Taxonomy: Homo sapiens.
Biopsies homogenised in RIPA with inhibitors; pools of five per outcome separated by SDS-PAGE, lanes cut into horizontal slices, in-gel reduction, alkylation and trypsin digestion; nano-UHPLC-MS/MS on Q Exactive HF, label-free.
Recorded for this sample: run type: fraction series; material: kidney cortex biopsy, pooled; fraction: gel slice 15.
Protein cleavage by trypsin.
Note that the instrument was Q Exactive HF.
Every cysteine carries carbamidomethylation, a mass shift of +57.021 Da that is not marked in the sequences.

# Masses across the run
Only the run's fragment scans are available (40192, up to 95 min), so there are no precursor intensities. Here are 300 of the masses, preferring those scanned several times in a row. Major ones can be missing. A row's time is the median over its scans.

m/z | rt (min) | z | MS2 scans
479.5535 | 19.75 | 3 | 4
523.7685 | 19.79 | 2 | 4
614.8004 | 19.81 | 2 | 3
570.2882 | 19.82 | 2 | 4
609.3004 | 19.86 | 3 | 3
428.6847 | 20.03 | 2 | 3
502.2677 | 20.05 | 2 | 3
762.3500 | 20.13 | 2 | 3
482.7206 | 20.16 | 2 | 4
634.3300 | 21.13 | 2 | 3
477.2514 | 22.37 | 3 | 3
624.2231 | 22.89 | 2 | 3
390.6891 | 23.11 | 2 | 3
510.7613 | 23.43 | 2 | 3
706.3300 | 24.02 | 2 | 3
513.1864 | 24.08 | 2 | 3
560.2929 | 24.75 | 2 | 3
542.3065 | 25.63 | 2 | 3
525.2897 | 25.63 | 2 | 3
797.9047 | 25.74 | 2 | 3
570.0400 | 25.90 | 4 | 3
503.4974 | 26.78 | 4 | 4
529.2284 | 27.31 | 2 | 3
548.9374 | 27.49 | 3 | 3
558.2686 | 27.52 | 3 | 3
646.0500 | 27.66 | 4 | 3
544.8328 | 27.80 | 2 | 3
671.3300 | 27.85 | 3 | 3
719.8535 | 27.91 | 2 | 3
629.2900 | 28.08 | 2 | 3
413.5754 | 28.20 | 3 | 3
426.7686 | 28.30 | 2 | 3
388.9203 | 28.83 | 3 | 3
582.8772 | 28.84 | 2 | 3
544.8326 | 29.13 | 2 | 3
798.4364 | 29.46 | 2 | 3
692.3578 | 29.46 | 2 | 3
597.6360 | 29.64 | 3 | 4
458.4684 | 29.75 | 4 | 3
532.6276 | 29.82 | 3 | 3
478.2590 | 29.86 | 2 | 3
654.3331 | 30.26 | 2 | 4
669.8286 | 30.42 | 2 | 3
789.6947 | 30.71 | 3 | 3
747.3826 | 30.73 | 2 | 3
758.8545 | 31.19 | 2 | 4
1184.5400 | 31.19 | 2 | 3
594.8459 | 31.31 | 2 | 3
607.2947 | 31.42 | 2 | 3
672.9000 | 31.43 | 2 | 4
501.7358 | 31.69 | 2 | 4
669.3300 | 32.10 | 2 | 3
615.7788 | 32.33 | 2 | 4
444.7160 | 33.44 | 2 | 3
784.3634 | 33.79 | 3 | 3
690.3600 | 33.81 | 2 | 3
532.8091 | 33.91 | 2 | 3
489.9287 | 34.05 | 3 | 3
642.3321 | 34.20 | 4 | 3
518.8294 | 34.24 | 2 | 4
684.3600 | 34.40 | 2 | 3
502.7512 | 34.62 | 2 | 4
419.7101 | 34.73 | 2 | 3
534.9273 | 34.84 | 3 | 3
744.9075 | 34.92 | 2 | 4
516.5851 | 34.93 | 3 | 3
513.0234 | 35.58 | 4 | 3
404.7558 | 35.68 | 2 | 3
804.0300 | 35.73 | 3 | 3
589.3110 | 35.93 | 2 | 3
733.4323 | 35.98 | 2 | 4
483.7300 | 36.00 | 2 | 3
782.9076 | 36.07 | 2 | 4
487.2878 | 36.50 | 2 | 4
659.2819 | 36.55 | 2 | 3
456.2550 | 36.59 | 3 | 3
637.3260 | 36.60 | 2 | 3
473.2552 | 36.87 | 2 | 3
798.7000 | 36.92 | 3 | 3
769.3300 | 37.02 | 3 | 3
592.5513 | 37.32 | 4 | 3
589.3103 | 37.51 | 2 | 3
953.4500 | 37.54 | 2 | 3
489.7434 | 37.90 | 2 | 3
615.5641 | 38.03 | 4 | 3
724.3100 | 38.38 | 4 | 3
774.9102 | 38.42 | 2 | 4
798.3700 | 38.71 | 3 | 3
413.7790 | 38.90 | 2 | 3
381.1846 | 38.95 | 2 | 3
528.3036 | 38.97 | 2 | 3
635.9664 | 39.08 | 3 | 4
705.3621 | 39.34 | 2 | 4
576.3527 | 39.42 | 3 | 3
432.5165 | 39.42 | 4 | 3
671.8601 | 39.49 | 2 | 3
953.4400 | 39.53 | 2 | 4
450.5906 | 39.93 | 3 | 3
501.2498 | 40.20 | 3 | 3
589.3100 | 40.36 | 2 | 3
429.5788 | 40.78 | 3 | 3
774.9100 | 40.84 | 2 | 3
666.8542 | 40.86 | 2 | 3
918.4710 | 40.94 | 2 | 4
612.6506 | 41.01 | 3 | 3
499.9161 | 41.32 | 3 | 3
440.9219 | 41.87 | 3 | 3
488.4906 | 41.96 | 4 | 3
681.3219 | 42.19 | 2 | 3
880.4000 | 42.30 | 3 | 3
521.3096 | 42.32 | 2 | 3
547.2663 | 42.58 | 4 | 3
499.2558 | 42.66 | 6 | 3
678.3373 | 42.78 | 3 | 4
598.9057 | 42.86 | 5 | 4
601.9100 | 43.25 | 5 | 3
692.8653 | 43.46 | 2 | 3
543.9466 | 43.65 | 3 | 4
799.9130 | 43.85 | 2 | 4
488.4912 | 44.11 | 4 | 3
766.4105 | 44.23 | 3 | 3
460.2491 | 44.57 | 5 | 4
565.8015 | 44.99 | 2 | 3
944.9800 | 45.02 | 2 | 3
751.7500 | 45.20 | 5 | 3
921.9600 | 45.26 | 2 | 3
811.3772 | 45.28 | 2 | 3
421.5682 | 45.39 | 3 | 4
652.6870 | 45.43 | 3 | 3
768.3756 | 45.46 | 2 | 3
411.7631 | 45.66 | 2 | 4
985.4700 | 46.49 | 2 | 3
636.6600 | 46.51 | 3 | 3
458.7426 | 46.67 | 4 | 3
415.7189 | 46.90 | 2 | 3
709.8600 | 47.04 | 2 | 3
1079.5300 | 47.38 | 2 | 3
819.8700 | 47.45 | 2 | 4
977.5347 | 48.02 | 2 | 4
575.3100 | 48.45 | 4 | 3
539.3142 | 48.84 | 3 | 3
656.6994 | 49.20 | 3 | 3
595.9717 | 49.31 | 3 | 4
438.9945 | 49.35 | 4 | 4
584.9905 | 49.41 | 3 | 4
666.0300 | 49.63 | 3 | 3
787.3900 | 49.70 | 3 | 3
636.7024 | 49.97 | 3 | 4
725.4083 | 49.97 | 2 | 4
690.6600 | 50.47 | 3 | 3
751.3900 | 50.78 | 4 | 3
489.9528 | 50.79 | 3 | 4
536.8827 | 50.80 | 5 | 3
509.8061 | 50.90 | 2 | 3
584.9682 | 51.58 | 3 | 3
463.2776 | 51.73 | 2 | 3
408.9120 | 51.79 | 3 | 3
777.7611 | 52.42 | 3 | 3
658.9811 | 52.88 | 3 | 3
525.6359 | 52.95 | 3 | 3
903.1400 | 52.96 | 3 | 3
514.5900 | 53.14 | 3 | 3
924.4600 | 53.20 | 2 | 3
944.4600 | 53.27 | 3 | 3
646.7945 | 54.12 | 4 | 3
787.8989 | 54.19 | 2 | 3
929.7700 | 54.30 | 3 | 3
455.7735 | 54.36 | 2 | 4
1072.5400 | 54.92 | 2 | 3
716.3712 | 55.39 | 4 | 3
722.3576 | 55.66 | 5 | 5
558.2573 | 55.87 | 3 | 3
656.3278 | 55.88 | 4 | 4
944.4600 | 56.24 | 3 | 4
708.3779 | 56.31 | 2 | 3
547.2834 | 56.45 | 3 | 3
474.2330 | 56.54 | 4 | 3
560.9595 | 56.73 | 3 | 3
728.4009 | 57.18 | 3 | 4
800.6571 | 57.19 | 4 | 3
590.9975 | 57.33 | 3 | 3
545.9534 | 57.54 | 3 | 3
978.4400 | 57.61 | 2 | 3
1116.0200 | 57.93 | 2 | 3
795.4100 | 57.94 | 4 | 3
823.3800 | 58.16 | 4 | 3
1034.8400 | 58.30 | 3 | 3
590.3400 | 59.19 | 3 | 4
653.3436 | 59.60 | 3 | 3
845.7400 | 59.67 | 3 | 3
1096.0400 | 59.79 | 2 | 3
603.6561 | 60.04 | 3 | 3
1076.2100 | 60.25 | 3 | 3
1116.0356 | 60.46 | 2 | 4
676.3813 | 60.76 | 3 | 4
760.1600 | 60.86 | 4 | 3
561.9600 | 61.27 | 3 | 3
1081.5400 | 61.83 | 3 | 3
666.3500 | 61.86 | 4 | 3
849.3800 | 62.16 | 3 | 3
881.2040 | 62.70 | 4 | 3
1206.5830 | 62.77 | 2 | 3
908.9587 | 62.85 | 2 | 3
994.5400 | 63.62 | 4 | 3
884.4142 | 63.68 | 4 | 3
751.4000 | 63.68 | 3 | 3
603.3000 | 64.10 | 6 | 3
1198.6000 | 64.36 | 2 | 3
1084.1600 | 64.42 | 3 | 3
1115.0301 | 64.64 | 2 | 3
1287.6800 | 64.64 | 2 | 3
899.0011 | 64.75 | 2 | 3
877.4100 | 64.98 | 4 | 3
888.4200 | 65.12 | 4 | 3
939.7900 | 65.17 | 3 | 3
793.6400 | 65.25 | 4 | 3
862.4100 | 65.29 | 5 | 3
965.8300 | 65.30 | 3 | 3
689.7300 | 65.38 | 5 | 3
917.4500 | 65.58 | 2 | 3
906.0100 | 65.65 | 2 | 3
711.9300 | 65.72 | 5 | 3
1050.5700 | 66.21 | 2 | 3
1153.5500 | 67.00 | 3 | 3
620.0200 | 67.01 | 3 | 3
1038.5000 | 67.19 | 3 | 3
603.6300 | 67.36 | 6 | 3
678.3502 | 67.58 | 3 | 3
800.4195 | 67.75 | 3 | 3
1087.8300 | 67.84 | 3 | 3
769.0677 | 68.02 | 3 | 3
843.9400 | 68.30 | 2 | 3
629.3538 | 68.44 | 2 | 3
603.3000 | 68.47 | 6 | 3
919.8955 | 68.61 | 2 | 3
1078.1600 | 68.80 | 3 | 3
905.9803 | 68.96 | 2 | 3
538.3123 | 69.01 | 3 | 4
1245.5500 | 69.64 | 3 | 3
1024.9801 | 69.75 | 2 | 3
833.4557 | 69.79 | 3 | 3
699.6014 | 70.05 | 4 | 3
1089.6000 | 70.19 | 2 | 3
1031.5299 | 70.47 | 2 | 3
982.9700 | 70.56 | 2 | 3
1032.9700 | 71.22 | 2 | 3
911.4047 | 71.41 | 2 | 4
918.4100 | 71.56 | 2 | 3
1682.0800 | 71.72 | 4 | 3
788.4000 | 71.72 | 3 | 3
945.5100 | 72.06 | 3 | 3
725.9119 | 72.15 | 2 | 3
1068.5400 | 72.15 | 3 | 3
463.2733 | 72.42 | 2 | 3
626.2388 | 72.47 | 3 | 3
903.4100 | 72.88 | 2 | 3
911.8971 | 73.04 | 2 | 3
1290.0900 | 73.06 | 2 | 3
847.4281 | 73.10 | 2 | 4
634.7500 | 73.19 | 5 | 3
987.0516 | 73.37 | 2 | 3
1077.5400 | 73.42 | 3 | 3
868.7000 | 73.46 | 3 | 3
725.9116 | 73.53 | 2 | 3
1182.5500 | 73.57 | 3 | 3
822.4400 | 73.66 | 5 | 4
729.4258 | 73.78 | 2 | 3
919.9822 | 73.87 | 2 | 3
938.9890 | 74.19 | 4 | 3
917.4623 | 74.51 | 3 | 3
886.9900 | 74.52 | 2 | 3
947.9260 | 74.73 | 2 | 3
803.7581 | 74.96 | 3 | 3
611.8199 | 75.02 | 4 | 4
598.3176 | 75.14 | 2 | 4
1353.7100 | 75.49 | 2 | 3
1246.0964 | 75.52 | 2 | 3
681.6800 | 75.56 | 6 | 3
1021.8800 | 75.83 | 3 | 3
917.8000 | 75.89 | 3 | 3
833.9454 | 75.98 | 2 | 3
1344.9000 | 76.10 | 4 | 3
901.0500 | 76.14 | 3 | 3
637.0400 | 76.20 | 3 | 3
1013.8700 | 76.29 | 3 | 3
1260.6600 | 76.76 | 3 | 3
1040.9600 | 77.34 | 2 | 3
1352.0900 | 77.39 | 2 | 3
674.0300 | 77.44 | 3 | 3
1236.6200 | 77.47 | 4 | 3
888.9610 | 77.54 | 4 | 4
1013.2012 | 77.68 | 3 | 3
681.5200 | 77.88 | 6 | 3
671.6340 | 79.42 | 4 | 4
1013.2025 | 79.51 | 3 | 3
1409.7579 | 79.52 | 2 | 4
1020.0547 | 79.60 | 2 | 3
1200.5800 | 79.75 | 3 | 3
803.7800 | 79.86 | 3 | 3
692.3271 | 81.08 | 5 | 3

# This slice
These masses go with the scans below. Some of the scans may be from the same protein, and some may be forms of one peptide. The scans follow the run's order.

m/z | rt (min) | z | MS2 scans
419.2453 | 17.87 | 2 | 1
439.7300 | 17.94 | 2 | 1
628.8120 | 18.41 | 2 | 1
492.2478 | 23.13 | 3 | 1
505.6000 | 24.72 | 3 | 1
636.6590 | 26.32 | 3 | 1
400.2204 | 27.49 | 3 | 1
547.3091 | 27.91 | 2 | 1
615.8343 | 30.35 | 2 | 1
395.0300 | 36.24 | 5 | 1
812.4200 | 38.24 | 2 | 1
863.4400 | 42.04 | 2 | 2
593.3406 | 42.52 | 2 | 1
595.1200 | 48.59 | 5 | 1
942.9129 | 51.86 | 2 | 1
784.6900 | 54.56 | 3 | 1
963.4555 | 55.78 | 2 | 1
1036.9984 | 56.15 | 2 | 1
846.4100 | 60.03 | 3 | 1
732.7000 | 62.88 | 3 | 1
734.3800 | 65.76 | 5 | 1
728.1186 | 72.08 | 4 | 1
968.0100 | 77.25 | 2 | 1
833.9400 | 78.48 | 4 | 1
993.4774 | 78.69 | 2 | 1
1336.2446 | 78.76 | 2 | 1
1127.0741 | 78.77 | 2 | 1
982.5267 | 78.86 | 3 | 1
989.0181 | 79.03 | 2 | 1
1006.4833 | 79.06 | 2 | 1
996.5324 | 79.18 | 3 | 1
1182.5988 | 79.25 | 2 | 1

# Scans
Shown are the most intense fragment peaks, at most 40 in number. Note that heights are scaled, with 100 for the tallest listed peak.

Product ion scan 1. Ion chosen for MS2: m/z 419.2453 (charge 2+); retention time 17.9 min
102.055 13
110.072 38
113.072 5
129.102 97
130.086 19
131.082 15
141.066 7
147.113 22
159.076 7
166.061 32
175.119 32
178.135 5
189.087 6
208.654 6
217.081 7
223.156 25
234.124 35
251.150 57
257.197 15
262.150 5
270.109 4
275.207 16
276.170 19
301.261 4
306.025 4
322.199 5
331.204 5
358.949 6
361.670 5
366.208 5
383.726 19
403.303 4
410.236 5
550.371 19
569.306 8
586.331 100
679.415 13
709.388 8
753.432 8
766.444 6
Fragment assignments: y1 +K (147.113); y2 +K (275.207); y3 +K (403.303); y4 +F (550.371); y5 +E (679.415); y6 +S (766.444); y6^2+ (383.726); b2 +AS (159.076); y1-H2O (129.102); y1-NH3 (130.086); y2-H2O (257.197); y5-H2O^2+ (331.204); b2-H2O (141.066); b3-H2O (270.109); a2 (131.082); precursor-H2O^2+ (410.236); Imm-E (102.055)
Suggested sequence: ASEFKKK
Match confidence: very strong, 99%
Other candidates: -
Source protein: Aquaporin-1 (AQP1, P29972)

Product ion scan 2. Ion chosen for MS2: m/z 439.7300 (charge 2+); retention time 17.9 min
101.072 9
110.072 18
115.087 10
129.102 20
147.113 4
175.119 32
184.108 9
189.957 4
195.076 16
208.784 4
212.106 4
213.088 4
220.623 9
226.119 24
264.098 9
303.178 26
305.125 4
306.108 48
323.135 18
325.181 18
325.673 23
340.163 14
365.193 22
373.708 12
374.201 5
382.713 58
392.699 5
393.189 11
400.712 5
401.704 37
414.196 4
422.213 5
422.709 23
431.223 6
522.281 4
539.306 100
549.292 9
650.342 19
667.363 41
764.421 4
Fragment assignments: y1 +R (175.119); y2 +Q (303.178); y4 +VH (539.306); y5 +Q (667.363); y6 +P (764.421); y6^2+ (382.713); b2 +NP (212.106); b3 +Q (340.163); y4-NH3 (522.281); y5-NH3 (650.342); y5-NH3^2+ (325.673); y6-NH3^2+ (374.201); b2-NH3 (195.076); b3-NH3 (323.135); a2 (184.108); precursor-NH3^2+ (431.223); int(PQ) (226.119); int(QVH) (365.193); Imm-Q (101.072); Imm-H (110.072)
Suggested sequence: NPQVHQR
Match confidence: strong, 90%
Other candidates: -
Source protein: Platelet-activating factor acetylhydrolase 2, cytoplasmic (PAFAH2, Q99487)

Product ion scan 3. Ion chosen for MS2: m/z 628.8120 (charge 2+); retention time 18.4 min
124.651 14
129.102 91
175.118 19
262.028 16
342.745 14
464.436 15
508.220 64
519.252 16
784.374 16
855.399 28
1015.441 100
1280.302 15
Fragment assignments: y1 +R (175.118); y4 +EQS (519.252); y6 +QH (784.374); y7 +A (855.399); y8 +C (1015.441); y8^2+ (508.220)
Suggested sequence: KICAQHEQSR
Match confidence: very strong, 99%
Other candidates: -
Source protein: Platelet-activating factor acetylhydrolase 2, cytoplasmic (PAFAH2, Q99487)

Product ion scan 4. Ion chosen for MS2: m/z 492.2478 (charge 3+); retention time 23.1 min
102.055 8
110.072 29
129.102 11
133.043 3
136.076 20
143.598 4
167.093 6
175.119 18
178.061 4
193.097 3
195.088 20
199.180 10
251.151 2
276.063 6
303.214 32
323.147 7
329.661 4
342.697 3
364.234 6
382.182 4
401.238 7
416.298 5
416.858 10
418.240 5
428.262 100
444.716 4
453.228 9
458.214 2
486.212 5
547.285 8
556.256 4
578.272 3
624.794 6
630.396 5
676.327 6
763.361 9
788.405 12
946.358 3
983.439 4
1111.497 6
Fragment assignments: y1 +R (175.119); y2 +K (303.214); y3 +D (418.240); y4 +E (547.285); y5 +E (676.327); y6 +S (763.361); y6^2+ (382.182); y8 +GY (983.439); y10 +GA (1111.497); y10^2+ (556.256); y11^3+ +H (416.858); b3 +IIH (364.234); y2-NH3^2+ (143.598); y5-H2O^2+ (329.661); a2 (199.180); int(HG-CO) (167.093); int(HG) (195.088); int(IH) (251.151); int(HGAG) (323.147); Imm-E (102.055); Imm-H (110.072); Imm-Y (136.076)
Suggested sequence: IIHGAGYSEEDKR
Match confidence: very strong, 99%
Other candidates: -
Source protein: Guanine nucleotide-binding protein subunit alpha-11 (GNA11, P29992)

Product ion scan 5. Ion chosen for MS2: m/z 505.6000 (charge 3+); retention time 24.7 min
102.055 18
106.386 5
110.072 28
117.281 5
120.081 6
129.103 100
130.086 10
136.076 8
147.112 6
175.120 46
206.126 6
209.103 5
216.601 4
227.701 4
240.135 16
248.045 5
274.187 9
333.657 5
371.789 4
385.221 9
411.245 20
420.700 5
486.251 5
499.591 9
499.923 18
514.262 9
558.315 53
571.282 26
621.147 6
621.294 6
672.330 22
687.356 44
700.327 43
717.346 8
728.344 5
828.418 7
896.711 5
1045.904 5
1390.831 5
Fragment assignments: y1 +R (175.120); y2 +V (274.187); y3 +H (411.245); y3^2+ (206.126); y4 +F (558.315); y5 +E (687.356); b3 +RVE (385.221); b4 +E (514.262); b5 +G (571.282); b6 +E (700.327); b7 +K (828.418); b10^2+ +EFH (621.294); b2-NH3^2+ (120.081); a6 (672.330); precursor-H2O^3+ (499.591); precursor-NH3^3+ (499.923); Imm-E (102.055); Imm-H (110.072)
Suggested sequence: RVEEGEKEFHVR
Match confidence: strong, 90%
Other candidates: -
Source protein: Platelet-activating factor acetylhydrolase 2, cytoplasmic (PAFAH2, Q99487)

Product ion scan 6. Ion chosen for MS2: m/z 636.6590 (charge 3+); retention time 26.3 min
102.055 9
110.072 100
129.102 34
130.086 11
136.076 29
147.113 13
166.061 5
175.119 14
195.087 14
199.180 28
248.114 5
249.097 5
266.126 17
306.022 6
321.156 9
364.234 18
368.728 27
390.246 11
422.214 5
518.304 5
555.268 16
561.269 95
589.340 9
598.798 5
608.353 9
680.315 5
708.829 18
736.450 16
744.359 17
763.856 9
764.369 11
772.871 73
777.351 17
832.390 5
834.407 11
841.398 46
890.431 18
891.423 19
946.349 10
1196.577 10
Compared with scan 4, this peptide measures about 433.23 Da heavier. Shared peaks include that scan's b3. Shifted by that mass, divided by the ion's charge: that scan's y1 to 608.353 (y5 here), y2 to 736.450 (y6 here), y6 to 1196.577 (y10 here), y6^2+ to 598.798 (y10^2+ here), y10^2+ to 772.871 (y14^2+ here).
Fragment assignments: y1 +K (147.113); y5 (608.353); y6 +K (736.450); y6^2+ (368.728); y10 (1196.577); y10^2+ (598.798); y13^2+ +AGY (744.359); y14^2+ +G (772.871); y15^2+ +H (841.398); y15^3+ (561.269); b3 +IIH (364.234); y1-H2O (129.102); y1-NH3 (130.086); y14-H2O^2+ (763.856); y15-H2O^2+ (832.390); a2 (199.180); int(HG) (195.087); Imm-E (102.055); Imm-H (110.072); Imm-Y (136.076)
Suggested sequence: IIHGAGYSEEDKRGFTK
Match confidence: very strong, 99%
Other candidates: -
Source protein: Guanine nucleotide-binding protein subunit alpha-11 (GNA11, P29992)
Likely also present: HQGVM[Oxidation]VGM[Oxidation]GQKDSYVGDEAQSKR/4 at m/z 635.55, with y1 (175.119); b2 (266.126); y3 (390.246); b4 (422.214); y4 (518.304); y5 (589.340); y8 (890.431)

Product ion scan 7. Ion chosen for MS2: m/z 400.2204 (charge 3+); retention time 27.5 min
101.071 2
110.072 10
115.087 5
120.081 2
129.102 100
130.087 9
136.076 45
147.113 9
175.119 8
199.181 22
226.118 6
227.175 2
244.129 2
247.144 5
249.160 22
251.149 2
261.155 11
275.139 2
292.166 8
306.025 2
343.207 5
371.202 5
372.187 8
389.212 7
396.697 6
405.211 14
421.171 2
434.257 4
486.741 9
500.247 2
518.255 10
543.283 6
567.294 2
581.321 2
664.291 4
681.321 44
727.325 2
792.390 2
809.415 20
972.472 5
Fragment assignments: y1 +K (147.113); y2 +N (261.155); y3 +Q (389.212); y4 +E (518.255); y5 +Y (681.321); y6 +K (809.415); y6^2+ (405.211); y7 +Y (972.472); y7^2+ (486.741); y8^2+ +L (543.283); b2 +IL (227.175); y1-H2O (129.102); y1-NH3 (130.087); y2-NH3 (244.129); y3-H2O (371.202); y3-NH3 (372.187); y4-H2O (500.247); y5-NH3 (664.291); y6-NH3 (792.390); y6-NH3^2+ (396.697); a2 (199.181); int(YK) (292.166); int(YEQ) (421.171); Imm-Q (101.071); Imm-Y (136.076)
Suggested sequence: ILYKYEQNK
Match confidence: very strong, 99%
Other candidates: -
Source protein: Guanine nucleotide-binding protein subunit alpha-11 (GNA11, P29992)

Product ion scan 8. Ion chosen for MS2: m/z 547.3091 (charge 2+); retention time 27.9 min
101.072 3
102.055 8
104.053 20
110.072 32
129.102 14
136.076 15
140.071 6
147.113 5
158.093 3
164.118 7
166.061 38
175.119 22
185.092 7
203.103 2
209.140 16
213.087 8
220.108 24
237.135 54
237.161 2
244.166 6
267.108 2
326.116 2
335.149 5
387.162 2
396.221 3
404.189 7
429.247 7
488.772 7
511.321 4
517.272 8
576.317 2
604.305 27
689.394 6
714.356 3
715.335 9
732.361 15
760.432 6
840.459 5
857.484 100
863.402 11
Fragment assignments: y1 +R (175.119); y5 (576.317); y6 +L (689.394); y7 +A (760.432); y8 +P (857.484); y8^2+ (429.247); b2 +VH (237.135); y1-NH3 (158.093); y8-NH3 (840.459); y9-H2O^2+ (488.772); a2 (209.140); Imm-H (110.072)
Suggested sequence: VHPALNVSTR
Match confidence: very strong, 99%
Other candidates: -
Source protein: Geranylgeranyl transferase type-1 subunit beta (PGGT1B, P53609)

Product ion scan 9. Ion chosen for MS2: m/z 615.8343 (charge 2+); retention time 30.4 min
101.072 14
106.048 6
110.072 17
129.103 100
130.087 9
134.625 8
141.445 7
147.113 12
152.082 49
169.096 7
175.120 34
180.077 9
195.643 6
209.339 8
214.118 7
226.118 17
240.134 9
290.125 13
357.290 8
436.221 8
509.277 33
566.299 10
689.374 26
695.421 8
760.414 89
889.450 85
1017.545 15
Fragment assignments: y1 +R (175.120); y6 (689.374); y7 +A (760.414); y8 +E (889.450); y9 +K (1017.545); y9^2+ (509.277); y10^2+ +N (566.299); b2 +VN (214.118); y8-H2O^2+ (436.221)
Suggested sequence: VNKEACLAGLR
Match confidence: very strong, 99%
Other candidates: -
Source protein: Geranylgeranyl transferase type-1 subunit beta (PGGT1B, P53609)

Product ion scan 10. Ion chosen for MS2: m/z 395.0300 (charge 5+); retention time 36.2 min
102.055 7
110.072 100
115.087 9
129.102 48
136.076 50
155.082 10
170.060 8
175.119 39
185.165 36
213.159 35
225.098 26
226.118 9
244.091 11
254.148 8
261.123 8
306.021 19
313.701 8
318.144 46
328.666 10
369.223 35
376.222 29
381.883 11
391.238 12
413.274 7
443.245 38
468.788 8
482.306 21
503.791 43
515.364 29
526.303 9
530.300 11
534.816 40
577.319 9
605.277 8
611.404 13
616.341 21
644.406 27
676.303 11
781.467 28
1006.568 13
Fragment assignments: y1 +R (175.119); y4 +LVK (515.364); y5 +E (644.406); y6 +H (781.467); y6^2+ (391.238); y8 +PQ (1006.568); y8^2+ (503.791); y9^3+ +H (381.883); y11^3+ +PS (443.245); b2 +VI (213.159); b3 +Y (376.222); b5 +PG (530.300); y5-H2O^2+ (313.701); a2 (185.165); int(PG) (155.082); int(SH) (225.098); int(PQ) (226.118); int(YP) (261.123); int(YPG) (318.144); Imm-E (102.055); Imm-H (110.072); Imm-Y (136.076)
Suggested sequence: VIYPGLPSHPQHELVKR isolated at M+1
Match confidence: very strong, 99%
Other candidates: -
Source protein: Cystathionine gamma-lyase (CTH, P32929)

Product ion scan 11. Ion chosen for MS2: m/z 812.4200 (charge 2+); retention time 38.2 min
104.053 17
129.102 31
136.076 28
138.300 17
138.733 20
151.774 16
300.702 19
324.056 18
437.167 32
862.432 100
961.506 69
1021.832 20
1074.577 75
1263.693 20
Fragment assignments: y7 (862.432); y8 +V (961.506); y9 +L (1074.577); b4 (437.167); Imm-Y (136.076)
Suggested sequence: GTYDILVTKDNQTR
Match confidence: strong, 90%
Other candidates: -
Source protein: cAMP-dependent protein kinase type II-alpha regulatory subunit (PRKAR2A, P13861)

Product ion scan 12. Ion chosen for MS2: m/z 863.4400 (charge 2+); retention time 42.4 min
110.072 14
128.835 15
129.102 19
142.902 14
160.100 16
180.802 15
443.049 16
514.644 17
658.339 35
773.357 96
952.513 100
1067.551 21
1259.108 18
Fragment assignments: y9 (952.513); y10 +D (1067.551); b5 (658.339); b6 +D (773.357)
Suggested sequence: LRLCDDGPQLPTSPR isolated at M+1
Match confidence: weak, 60%
Other candidates: -
Source protein: Vinexin (SORBS3, O60504), if the peptide is right

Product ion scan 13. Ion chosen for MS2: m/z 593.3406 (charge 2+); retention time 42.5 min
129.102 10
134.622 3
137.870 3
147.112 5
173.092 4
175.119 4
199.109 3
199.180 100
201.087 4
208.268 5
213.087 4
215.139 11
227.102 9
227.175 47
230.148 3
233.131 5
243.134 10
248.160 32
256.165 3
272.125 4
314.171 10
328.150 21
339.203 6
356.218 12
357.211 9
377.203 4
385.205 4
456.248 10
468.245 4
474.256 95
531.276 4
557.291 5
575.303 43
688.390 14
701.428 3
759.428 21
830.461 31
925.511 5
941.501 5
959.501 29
Fragment assignments: y1 +K (147.112); y2 +T (248.160); y3 +E (377.203); y4 +P (474.256); y5 +T (575.303); y6 +I (688.390); y7 +A (759.428); y8 +A (830.461); y9 +E (959.501); b2 +LL (227.175); b3 +E (356.218); y1-H2O (129.102); y2-H2O (230.148); y4-H2O (456.248); y5-H2O (557.291); y9-H2O (941.501); a2 (199.180); int(EA-CO) (173.092); int(TP) (199.109); int(EA) (201.087); int(IT) (215.139); int(PE) (227.102); int(LE) (243.134); int(AAI) (256.165); int(EAA) (272.125); int(LEA) (314.171); int(TPE) (328.150); int(AAIT) (357.211); int(LEAA) (385.205)
Suggested sequence: LLEAAITPETK
Match confidence: very strong, 99%
Other candidates: -
Source protein: Cystathionine gamma-lyase (CTH, P32929)

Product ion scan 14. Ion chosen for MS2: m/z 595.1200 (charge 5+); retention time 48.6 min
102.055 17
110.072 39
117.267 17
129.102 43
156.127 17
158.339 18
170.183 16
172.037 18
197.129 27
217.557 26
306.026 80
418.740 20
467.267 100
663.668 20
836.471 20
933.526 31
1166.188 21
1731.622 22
Fragment assignments: y7 (836.471); y7^2+ (418.740); y8 +P (933.526); y8^2+ (467.267); Imm-E (102.055); Imm-H (110.072)
Suggested sequence: AAIAWEAGKPLCIEEVEVAPPKAHEVR isolated at M+1
Match confidence: weak, 60%
Other candidates: -
Source protein: All-trans-retinol dehydrogenase [NAD(+)] ADH4 (ADH4, P08319), if the peptide is right

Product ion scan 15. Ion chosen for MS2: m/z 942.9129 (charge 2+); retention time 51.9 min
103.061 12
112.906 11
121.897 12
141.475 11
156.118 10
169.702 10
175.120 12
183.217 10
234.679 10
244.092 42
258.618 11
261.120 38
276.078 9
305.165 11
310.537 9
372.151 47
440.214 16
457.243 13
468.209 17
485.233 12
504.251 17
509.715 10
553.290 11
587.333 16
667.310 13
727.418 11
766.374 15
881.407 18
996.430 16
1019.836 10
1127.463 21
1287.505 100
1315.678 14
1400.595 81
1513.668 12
Fragment assignments: y1 +R (175.120); y5 (504.251); y6 +Y (667.310); y7 +V (766.374); y8 +D (881.407); y9 +D (996.430); y10 +M (1127.463); y11 +C (1287.505); y12 +I (1400.595); y13 +I (1513.668); b3 +AGD (244.092); b4 +Q (372.151); b5 +I (485.233); b5-NH3 (468.209)
Suggested sequence: AGDQIICMDDVYGGTNR
Match confidence: very strong, 99%
Other candidates: -
Source protein: Cystathionine gamma-lyase (CTH, P32929)

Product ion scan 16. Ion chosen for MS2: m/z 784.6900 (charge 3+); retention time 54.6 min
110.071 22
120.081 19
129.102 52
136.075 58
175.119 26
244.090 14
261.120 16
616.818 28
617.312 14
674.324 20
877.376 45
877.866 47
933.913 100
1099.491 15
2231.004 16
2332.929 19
Fragment assignments: y1 +R (175.119); y10^2+ (616.818); y11^2+ +D (674.324); y14^2+ +CMD (877.376); b3 +AGD (244.090); b17^2+ (933.913); Imm-F (120.081); Imm-Y (136.075)
Suggested sequence: AGDQIICMDDVYGGTNRYFR isolated at M+1
Match confidence: strong, 90%
Other candidates: -
Source protein: Cystathionine gamma-lyase (CTH, P32929)

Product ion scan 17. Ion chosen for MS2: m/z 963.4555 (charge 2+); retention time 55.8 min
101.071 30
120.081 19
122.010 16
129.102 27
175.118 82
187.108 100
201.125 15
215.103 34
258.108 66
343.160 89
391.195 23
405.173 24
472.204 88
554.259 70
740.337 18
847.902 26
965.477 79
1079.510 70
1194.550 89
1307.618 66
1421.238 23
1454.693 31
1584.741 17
Fragment assignments: y1 +R (175.118); y3 +TD (391.195); y4 +Y (554.259); y5 +W (740.337); y7 +PK (965.477); y8 +N (1079.510); y9 +D (1194.550); y10 +I (1307.618); y11 +F (1454.693); b2 +DV (215.103); b3 +Q (343.160); b4 +E (472.204); y13-NH3^2+ (847.902); a2 (187.108); int(QE) (258.108); int(QEF) (405.173); Imm-Q (101.071); Imm-F (120.081)
Suggested sequence: DVQEFIDNPKWYTDR
Match confidence: very strong, 99%
Other candidates: -
Source protein: Mitochondrial chaperone BCS1 (BCS1L, Q9Y276)

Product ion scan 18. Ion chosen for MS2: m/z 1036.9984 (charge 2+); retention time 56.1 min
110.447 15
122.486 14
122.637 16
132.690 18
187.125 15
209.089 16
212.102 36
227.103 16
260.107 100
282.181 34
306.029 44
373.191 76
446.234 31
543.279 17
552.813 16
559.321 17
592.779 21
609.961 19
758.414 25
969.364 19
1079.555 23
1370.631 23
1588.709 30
Fragment assignments: y4 (446.234); y5 +I (559.321); y8 +GAA (758.414); y11 +TGY (1079.555); b2 +VC (260.107); b3 +L (373.191)
Suggested sequence: VCLLGCGFSTGYGAAINNAK
Match confidence: strong, 90%
Other candidates: -
Source protein: All-trans-retinol dehydrogenase [NAD(+)] ADH4 (ADH4, P08319)

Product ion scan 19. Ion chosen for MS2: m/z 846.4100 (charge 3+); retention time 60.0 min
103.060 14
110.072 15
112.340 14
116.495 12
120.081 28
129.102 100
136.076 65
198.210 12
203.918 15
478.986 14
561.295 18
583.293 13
Fragment assignments: b2^2+ +KK (129.102)
Suggested sequence: KKMAQQM[Oxidation]LDLEEQLEEEEAAR isolated at M+2
Match confidence: very weak, 25%
Other candidates: KKM[Oxidation]AQQMLDLEEQLEEEEAAR isolated at M+2 - very weak, 15%
The site of the modification is ambiguous.
Source protein: Myosin-11 (MYH11, P35749), if the peptide is right

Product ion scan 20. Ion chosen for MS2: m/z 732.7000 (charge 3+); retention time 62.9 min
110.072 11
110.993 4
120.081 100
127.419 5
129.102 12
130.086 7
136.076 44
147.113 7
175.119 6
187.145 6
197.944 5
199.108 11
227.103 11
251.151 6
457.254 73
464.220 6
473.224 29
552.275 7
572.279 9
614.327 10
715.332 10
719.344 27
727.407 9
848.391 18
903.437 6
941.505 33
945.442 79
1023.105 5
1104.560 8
Fragment assignments: y1 +R (175.119); y4 +GPQ (457.254); y5 +D (572.279); y6 +F (719.344); y7 +E (848.391); y8 +P (945.442); y8^2+ (473.224); b5 (614.327); b6 +L (727.407); b8 +VD (941.505); b9 +Y (1104.560); y8-H2O^2+ (464.220); int(PE-CO) (199.108); int(PE) (227.103); int(HL) (251.151); Imm-H (110.072); Imm-F (120.081); Imm-Y (136.076)
Suggested sequence: ILYSHLVDYFPEFDGPQR
Match confidence: very strong, 99%
Other candidates: -
Source protein: Guanine nucleotide-binding protein subunit alpha-11 (GNA11, P29992)

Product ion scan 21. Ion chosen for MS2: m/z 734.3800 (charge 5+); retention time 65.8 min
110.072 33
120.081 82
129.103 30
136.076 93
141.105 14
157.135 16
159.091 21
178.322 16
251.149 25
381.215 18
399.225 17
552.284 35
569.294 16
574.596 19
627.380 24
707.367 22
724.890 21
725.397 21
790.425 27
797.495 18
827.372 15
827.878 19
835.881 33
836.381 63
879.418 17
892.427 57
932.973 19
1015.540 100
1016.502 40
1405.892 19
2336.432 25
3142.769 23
Fragment assignments: y7 (790.425); y10 +PGA (1015.540); y14^2+ (707.367); b2 +HL (251.149); b13^2+ (835.881); b14^2+ +L (892.427); b13-NH3^2+ (827.372); int(PSLT) (399.225); Imm-H (110.072); Imm-Y (136.076); Imm-W (159.091); b13-NH3^2+ M+1 (827.878); b13^2+ M+1 (836.381)
Suggested sequence: HLDLKEDYNQWNNLIEGIGPSLTPGAPHHLSSL isolated at M+2
Match confidence: weak, 60%
Other candidates: -
Source protein: Platelet-activating factor acetylhydrolase 2, cytoplasmic (PAFAH2, Q99487), if the peptide is right

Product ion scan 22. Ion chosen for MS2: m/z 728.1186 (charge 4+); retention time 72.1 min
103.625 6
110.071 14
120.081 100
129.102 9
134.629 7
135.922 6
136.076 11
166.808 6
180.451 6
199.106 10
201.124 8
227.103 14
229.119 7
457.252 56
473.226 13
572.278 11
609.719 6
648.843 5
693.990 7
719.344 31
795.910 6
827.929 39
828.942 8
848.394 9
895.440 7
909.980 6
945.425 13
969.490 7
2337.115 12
Compared with scan 20, the neutral mass is about 713.37 Da heavier. Shared peaks include scan 20's y4, y5, y6, y7, y8 and y8^2+.
Fragment assignments: y4 (457.252); y5 +D (572.278); y6 +F (719.344); y7 +E (848.394); y8 +P (945.425); y8^2+ (473.226); b2 +DL (229.119); b14^2+ (827.929); a2 (201.124); int(PE-CO) (199.106); int(PE) (227.103); Imm-H (110.071); Imm-F (120.081); Imm-Y (136.076)
Suggested sequence: DLLEDKILYSHLVDYFPEFDGPQR
Match confidence: strong, 90%
Other candidates: -
Source protein: Guanine nucleotide-binding protein subunit alpha-11 (GNA11, P29992)

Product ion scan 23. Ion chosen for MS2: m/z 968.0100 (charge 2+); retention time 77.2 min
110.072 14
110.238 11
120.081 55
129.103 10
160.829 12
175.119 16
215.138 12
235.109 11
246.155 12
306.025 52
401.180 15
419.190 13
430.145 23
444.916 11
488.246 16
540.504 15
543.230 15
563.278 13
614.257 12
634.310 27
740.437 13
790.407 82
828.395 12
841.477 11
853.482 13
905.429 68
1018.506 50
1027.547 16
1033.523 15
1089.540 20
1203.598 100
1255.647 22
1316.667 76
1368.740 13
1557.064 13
Fragment assignments: y1 +R (175.119); y2 +A (246.155); y5 +STE (563.278); y6 +A (634.310); y8 +GV (790.407); y9 +D (905.429); y10 +L (1018.506); y11 +A (1089.540); y12 +N (1203.598); y13 +L (1316.667); b2 +LT (215.138); b5-H2O (488.246); int(FS) (235.109); Imm-F (120.081)
Suggested sequence: LTFSGLLNALDGVASTEAR
Match confidence: very strong, 99%
Other candidates: -
Source protein: Mitochondrial chaperone BCS1 (BCS1L, Q9Y276)

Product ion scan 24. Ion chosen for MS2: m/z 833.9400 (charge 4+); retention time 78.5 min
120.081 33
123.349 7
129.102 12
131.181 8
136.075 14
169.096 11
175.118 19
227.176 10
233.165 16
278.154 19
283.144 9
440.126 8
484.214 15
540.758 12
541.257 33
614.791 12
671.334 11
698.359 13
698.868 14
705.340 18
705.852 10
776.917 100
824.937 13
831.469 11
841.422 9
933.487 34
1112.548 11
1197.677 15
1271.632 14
Fragment assignments: y1 +R (175.118); y7 (831.469); y11 (1271.632); y14^2+ +PAI (776.917); y17^2+ +AEL (933.487); y15-NH3^2+ (824.937); a2 (233.165); int(PA) (169.096); Imm-F (120.081)
Suggested sequence: LFTLAESLGGFESLAELPAIMTHASVLKNDR isolated at M+2
Match confidence: weak, 60%
Other candidates: -
Source protein: Cystathionine gamma-lyase (CTH, P32929), if the peptide is right

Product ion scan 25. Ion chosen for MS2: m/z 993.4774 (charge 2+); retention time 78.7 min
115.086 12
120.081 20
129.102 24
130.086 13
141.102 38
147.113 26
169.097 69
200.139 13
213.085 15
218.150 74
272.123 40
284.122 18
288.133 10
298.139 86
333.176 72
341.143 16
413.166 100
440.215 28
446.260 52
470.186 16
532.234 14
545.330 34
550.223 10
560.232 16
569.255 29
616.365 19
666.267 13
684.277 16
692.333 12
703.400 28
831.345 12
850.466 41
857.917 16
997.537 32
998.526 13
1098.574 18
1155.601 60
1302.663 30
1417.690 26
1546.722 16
Fragment assignments: y1 +K (147.113); y2 +A (218.150); y3 +D (333.176); y4 +I (446.260); y5 +V (545.330); y6 +A (616.365); y7 +S (703.400); y8 +F (850.466); y9 +F (997.537); y10 +T (1098.574); y11 +G (1155.601); y12 +F (1302.663); y13 +D (1417.690); y14 +E (1546.722); y16^2+ +PA (857.917); b3 +VGD (272.123); b5 +PA (440.215); b6 +E (569.255); b7 +D (684.277); b8 +F (831.345); y1-NH3 (130.086); y2-H2O (200.139); b7-H2O (666.267); a2 (129.102); int(PA-CO) (141.102); int(PA) (169.097); int(DP) (213.085); int(DPA) (284.122); int(PAE) (298.139); int(GDPA) (341.143); int(DPAE) (413.166); int(PAEDF) (560.232); Imm-F (120.081)
Suggested sequence: VGDPAEDFGTFFSAVIDAK
Match confidence: very strong, 99%
Other candidates: -
Source protein: Delta-1-pyrroline-5-carboxylate dehydrogenase, mitochondrial (ALDH4A1, P30038)

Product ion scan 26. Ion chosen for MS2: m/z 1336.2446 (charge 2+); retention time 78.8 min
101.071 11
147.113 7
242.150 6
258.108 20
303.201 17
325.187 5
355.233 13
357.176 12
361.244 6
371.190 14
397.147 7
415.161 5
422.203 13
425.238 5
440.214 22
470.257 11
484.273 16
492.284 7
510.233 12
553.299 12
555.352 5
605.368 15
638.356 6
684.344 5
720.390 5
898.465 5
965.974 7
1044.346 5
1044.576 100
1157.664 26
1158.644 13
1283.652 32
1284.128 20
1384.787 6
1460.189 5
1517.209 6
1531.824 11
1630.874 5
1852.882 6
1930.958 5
Fragment assignments: y1 +K (147.113); y3 +TL (361.244); y4 +M (492.284); y5 +L (605.368); y6 +D (720.390); y10 (1044.576); y11 +L (1157.664); y13 +NI (1384.787); b3 +ILQ (355.233); b4 +E (484.273); int(LPGG) (325.187); int(QEV) (357.176); int(LQE) (371.190); int(PGGLD) (440.214); int(LQEV) (470.257); int(PGGLDL) (553.299); Imm-Q (101.071)
Suggested sequence: ILQEVTAGQTVFNILPGGLDLMTLK
Match confidence: strong, 90%
Other candidates: -
Source protein: Platelet-activating factor acetylhydrolase 2, cytoplasmic (PAFAH2, Q99487)

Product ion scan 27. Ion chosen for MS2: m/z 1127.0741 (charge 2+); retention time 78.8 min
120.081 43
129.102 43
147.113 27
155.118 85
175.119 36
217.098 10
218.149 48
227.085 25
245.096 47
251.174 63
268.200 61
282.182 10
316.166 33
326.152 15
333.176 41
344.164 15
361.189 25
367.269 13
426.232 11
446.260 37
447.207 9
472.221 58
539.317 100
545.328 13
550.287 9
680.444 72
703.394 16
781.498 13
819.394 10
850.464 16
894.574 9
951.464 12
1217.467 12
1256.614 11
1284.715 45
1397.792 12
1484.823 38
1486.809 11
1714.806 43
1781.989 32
Relative to scan 25, the neutral mass is about 267.19 Da heavier. Recurring here: scan 25's y1, y2, y3, y4, y5, y7 and y8. Moved by the same mass: that scan's b3 to 539.317 (b5 here).
Fragment assignments: y1 +K (147.113); y2 +A (218.149); y3 +D (333.176); y4 +I (446.260); y5 +V (545.328); y7 +SA (703.394); y8 +F (850.464); b2 +[Delta:H(2)C(2)]-IK (268.200); b3 +V (367.269); b5 +GD (539.317); b12 (1256.614); b15^2+ +FFS (819.394); y1-H2O (129.102); b2-NH3 (251.174); Imm-F (120.081)
Suggested sequence: [Delta:H(2)C(2)]-IKVGDPAEDFGTFFSAVIDAK
Match confidence: moderate, 70%
Other candidates: -
Source protein: Delta-1-pyrroline-5-carboxylate dehydrogenase, mitochondrial (ALDH4A1, P30038), if the peptide is right

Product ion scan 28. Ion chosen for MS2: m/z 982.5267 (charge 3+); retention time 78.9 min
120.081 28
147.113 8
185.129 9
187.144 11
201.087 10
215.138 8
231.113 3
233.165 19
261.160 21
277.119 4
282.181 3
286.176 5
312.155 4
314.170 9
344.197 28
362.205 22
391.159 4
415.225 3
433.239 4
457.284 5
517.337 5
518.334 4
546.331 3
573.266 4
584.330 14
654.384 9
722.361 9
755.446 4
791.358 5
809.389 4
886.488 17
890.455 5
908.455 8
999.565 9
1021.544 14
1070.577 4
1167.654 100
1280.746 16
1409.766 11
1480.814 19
Fragment assignments: y1 +K (147.113); y5 (517.337); y6 +H (654.384); y7 +T (755.446); y8 +M (886.488); y9 +I (999.565); y11 +PA (1167.654); y11^2+ (584.330); y12 +L (1280.746); y13 +E (1409.766); y14 +A (1480.814); b2 +LF (261.160); b3 +T (362.205); b5 +LA (546.331); y4-NH3^2+ (215.138); b3-H2O (344.197); b4-H2O (457.284); a2 (233.165); a5 (518.334); int(LA) (185.129); int(AE) (201.087); int(FE) (277.119); int(LPA) (282.181); int(TLA) (286.176); int(LAE) (314.170); int(GGFE) (391.159); Imm-F (120.081)
Suggested sequence: LFTLAESLGGFESLAELPAIMTHASVLK
Match confidence: strong, 90%
Other candidates: -
Source protein: Cystathionine gamma-lyase (CTH, P32929)

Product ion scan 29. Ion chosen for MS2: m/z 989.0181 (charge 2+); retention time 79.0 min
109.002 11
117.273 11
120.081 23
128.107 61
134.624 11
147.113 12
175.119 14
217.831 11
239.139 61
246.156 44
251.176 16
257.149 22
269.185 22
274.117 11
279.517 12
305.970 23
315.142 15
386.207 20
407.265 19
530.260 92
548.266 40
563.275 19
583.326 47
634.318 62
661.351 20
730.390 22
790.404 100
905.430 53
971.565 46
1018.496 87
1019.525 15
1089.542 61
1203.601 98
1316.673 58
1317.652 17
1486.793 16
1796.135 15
Compared with scan 23, this peptide measures about 42.02 Da heavier. Recurring here: that scan's y5, y6, y8, y9, y10, y11, y12 and y13. Moved by the same mass: scan 23's b2 to 257.149.
Fragment assignments: y1 +R (175.119); y2 +A (246.156); y5 +STE (563.275); y6 +A (634.318); y8 +GV (790.404); y9 +D (905.430); y10 +L (1018.496); y11 +A (1089.542); y12 +N (1203.601); y13 +L (1316.673); y15 +GL (1486.793); b2 +[Acetyl]-LT (257.149); b5 +FSG (548.266); b6 +L (661.351); b2-H2O (239.139); b3-H2O (386.207); b5-H2O (530.260); a1 (128.107); Imm-F (120.081)
Suggested sequence: [Acetyl]-LTFSGLLNALDGVASTEAR
Match confidence: strong, 90%
Other candidates: -
Source protein: Mitochondrial chaperone BCS1 (BCS1L, Q9Y276)

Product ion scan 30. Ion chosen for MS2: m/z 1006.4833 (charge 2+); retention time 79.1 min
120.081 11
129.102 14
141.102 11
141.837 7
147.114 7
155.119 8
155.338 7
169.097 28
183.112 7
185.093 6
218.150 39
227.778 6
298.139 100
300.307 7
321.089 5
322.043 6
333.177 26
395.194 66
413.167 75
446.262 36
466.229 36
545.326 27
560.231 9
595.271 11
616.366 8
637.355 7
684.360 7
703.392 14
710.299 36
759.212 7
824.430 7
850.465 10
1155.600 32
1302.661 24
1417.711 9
Relative to scan 25, this peptide measures about 26.01 Da heavier. Recurring here: that scan's y4, y5, y6, y7, y8, y11, y12 and y13. Shifted by that mass: scan 25's b3 to 298.139, b5 to 466.229, b6 to 595.271, b7 to 710.299.
Fragment assignments: y1 +K (147.114); y2 +A (218.150); y3 +D (333.177); y4 +I (446.262); y5 +V (545.326); y6 +A (616.366); y7 +S (703.392); y8 +F (850.465); y11 +GTF (1155.600); y12 +F (1302.661); y13 +D (1417.711); b2 +[Delta:H(2)C(2)]-VG (183.112); b3 +D (298.139); b4 +P (395.194); b5 +A (466.229); b6 +E (595.271); b7 +D (710.299); y1-H2O (129.102); a2 (155.119); int(PA-CO) (141.102); int(PA) (169.097); int(DPAE) (413.167); int(PAEDF) (560.231); Imm-F (120.081)
Suggested sequence: [Delta:H(2)C(2)]-VGDPAEDFGTFFSAVIDAK
Match confidence: strong, 90%
Other candidates: -
Source protein: Delta-1-pyrroline-5-carboxylate dehydrogenase, mitochondrial (ALDH4A1, P30038)

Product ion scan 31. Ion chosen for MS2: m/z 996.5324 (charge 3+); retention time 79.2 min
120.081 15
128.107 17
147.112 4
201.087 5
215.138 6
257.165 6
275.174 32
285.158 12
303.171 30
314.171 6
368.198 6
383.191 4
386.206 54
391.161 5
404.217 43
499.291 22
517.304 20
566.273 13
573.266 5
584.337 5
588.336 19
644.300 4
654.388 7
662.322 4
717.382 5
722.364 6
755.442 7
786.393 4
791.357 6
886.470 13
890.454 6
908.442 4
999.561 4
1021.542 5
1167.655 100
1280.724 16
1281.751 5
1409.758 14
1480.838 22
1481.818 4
Compared with scan 28, this peptide measures about 42.02 Da heavier. Recurring here: that scan's y7, y8, y9, y11, y11^2+, y12, y13 and y14. Moved by the same mass: that scan's b2 to 303.171, b3 to 404.217, b5 to 588.336.
Fragment assignments: y1 +K (147.112); y6 (654.388); y7 +T (755.442); y8 +M (886.470); y9 +I (999.561); y11 +PA (1167.655); y11^2+ (584.337); y12 +L (1280.724); y13 +E (1409.758); y14 +A (1480.838); b2 +[Acetyl]-LF (303.171); b3 +T (404.217); b4 +L (517.304); b5 +A (588.336); b6 +E (717.382); y4-NH3^2+ (215.138); b2-H2O (285.158); b3-H2O (386.206); b4-H2O (499.291); b7-H2O (786.393); a1 (128.107); a2 (275.174); int(AE) (201.087); int(LAE) (314.171); int(GGFE) (391.161); Imm-F (120.081)
Suggested sequence: [Acetyl]-LFTLAESLGGFESLAELPAIMTHASVLK
Match confidence: strong, 90%
Other candidates: -
Source protein: Cystathionine gamma-lyase (CTH, P32929)

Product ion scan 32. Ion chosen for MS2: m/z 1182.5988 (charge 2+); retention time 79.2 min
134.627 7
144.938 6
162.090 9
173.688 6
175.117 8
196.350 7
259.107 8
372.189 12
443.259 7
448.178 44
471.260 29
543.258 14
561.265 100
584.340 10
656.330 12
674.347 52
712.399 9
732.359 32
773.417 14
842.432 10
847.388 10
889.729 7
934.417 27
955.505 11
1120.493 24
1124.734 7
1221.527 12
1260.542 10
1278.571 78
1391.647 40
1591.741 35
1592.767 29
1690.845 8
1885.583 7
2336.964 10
Fragment assignments: y1 +R (175.117); y8 (732.359); y9 +D (847.388); y10 +S (934.417); y11 +W (1120.493); y12 +T (1221.527); y13 +G (1278.571); y14 +L (1391.647); y16 +SL (1591.741); y17 +V (1690.845); b4 (448.178); b5 +L (561.265); b6 +L (674.347); b7 +V (773.417); y13-H2O (1260.542); b2-H2O (259.107); b5-H2O (543.258); b6-H2O (656.330); b8-H2O (842.432); b9-H2O (955.505); a1 (162.090)
Suggested sequence: [Acetyl]-FSGNLLVSLLGTWSDTSSGGPAR
Match confidence: strong, 90%
Other candidates: -
Source protein: Protein transport protein Sec61 subunit alpha isoform 1 (SEC61A1, P61619)

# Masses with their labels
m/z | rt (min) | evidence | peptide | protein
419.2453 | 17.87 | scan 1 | ASEFKKK | AQP1
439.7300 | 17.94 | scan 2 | NPQVHQR | PAFAH2
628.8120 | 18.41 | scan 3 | KICAQHEQSR | PAFAH2
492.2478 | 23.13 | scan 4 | IIHGAGYSEEDKR | GNA11
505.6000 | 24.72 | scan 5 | RVEEGEKEFHVR | PAFAH2
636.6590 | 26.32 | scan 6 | IIHGAGYSEEDKRGFTK | GNA11
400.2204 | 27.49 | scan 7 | ILYKYEQNK | GNA11
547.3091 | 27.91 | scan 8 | VHPALNVSTR | PGGT1B
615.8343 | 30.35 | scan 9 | VNKEACLAGLR | PGGT1B
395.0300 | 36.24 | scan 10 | VIYPGLPSHPQHELVKR isolated at M+1 | CTH
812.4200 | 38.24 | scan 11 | GTYDILVTKDNQTR | PRKAR2A
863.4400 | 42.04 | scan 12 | LRLCDDGPQLPTSPR isolated at M+1 (uncertain) | SORBS3, if the peptide is right
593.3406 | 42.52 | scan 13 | LLEAAITPETK | CTH
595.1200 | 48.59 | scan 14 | AAIAWEAGKPLCIEEVEVAPPKAHEVR isolated at M+1 (uncertain) | ADH4, if the peptide is right
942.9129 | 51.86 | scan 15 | AGDQIICMDDVYGGTNR | CTH
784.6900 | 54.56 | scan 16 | AGDQIICMDDVYGGTNRYFR isolated at M+1 | CTH
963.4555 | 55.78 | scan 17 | DVQEFIDNPKWYTDR | BCS1L
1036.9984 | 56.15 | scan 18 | VCLLGCGFSTGYGAAINNAK | ADH4
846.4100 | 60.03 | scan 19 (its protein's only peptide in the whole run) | KKMAQQM[Oxidation]LDLEEQLEEEEAAR isolated at M+2 (only a guess) | MYH11, if the peptide is right (rests on one peptide)
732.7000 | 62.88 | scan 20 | ILYSHLVDYFPEFDGPQR | GNA11
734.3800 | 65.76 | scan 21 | HLDLKEDYNQWNNLIEGIGPSLTPGAPHHLSSL isolated at M+2 (uncertain) | PAFAH2, if the peptide is right
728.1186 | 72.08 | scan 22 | DLLEDKILYSHLVDYFPEFDGPQR | GNA11
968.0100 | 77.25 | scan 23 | LTFSGLLNALDGVASTEAR | BCS1L
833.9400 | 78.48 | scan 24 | LFTLAESLGGFESLAELPAIMTHASVLKNDR isolated at M+2 (uncertain) | CTH, if the peptide is right
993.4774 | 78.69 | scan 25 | VGDPAEDFGTFFSAVIDAK | ALDH4A1
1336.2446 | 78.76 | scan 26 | ILQEVTAGQTVFNILPGGLDLMTLK | PAFAH2
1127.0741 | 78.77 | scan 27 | [Delta:H(2)C(2)]-IKVGDPAEDFGTFFSAVIDAK (uncertain) | ALDH4A1, if the peptide is right
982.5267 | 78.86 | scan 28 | LFTLAESLGGFESLAELPAIMTHASVLK | CTH
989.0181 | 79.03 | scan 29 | [Acetyl]-LTFSGLLNALDGVASTEAR | BCS1L
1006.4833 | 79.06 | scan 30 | [Delta:H(2)C(2)]-VGDPAEDFGTFFSAVIDAK | ALDH4A1
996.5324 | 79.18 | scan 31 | [Acetyl]-LFTLAESLGGFESLAELPAIMTHASVLK | CTH
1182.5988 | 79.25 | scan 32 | [Acetyl]-FSGNLLVSLLGTWSDTSSGGPAR | SEC61A1

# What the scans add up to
- Scans 2, 3, 5 and 26: 4 peptides of Platelet-activating factor acetylhydrolase 2, cytoplasmic (PAFAH2, Q99487). These scans cover residues 170-188, 198-222 and 296-305 of its 392 residues. Scan 21 may belong here too.
- Scans 4, 6, 7, 20 and 22: 5 peptides of Guanine nucleotide-binding protein subunit alpha-11 (GNA11, P29992). These scans cover residues 61-77, 99-107 and 277-300 of its 359 residues.
- Scans 8 and 9: 2 peptides of Geranylgeranyl transferase type-1 subunit beta (PGGT1B, P53609). These scans cover residues 142-152 and 340-349 of its 377 residues.
- Scans 10, 13, 15, 16, 28 and 31: 5 peptides of Cystathionine gamma-lyase (CTH, P32929). These scans cover residues 103-122, 142-152, 289-305 and 334-361 of its 405 residues. Scan 24 may belong here too.
- Scans 17, 23 and 29: 2 peptides of Mitochondrial chaperone BCS1 (BCS1L, Q9Y276). These scans cover residues 204-218 and 307-325 of its 419 residues.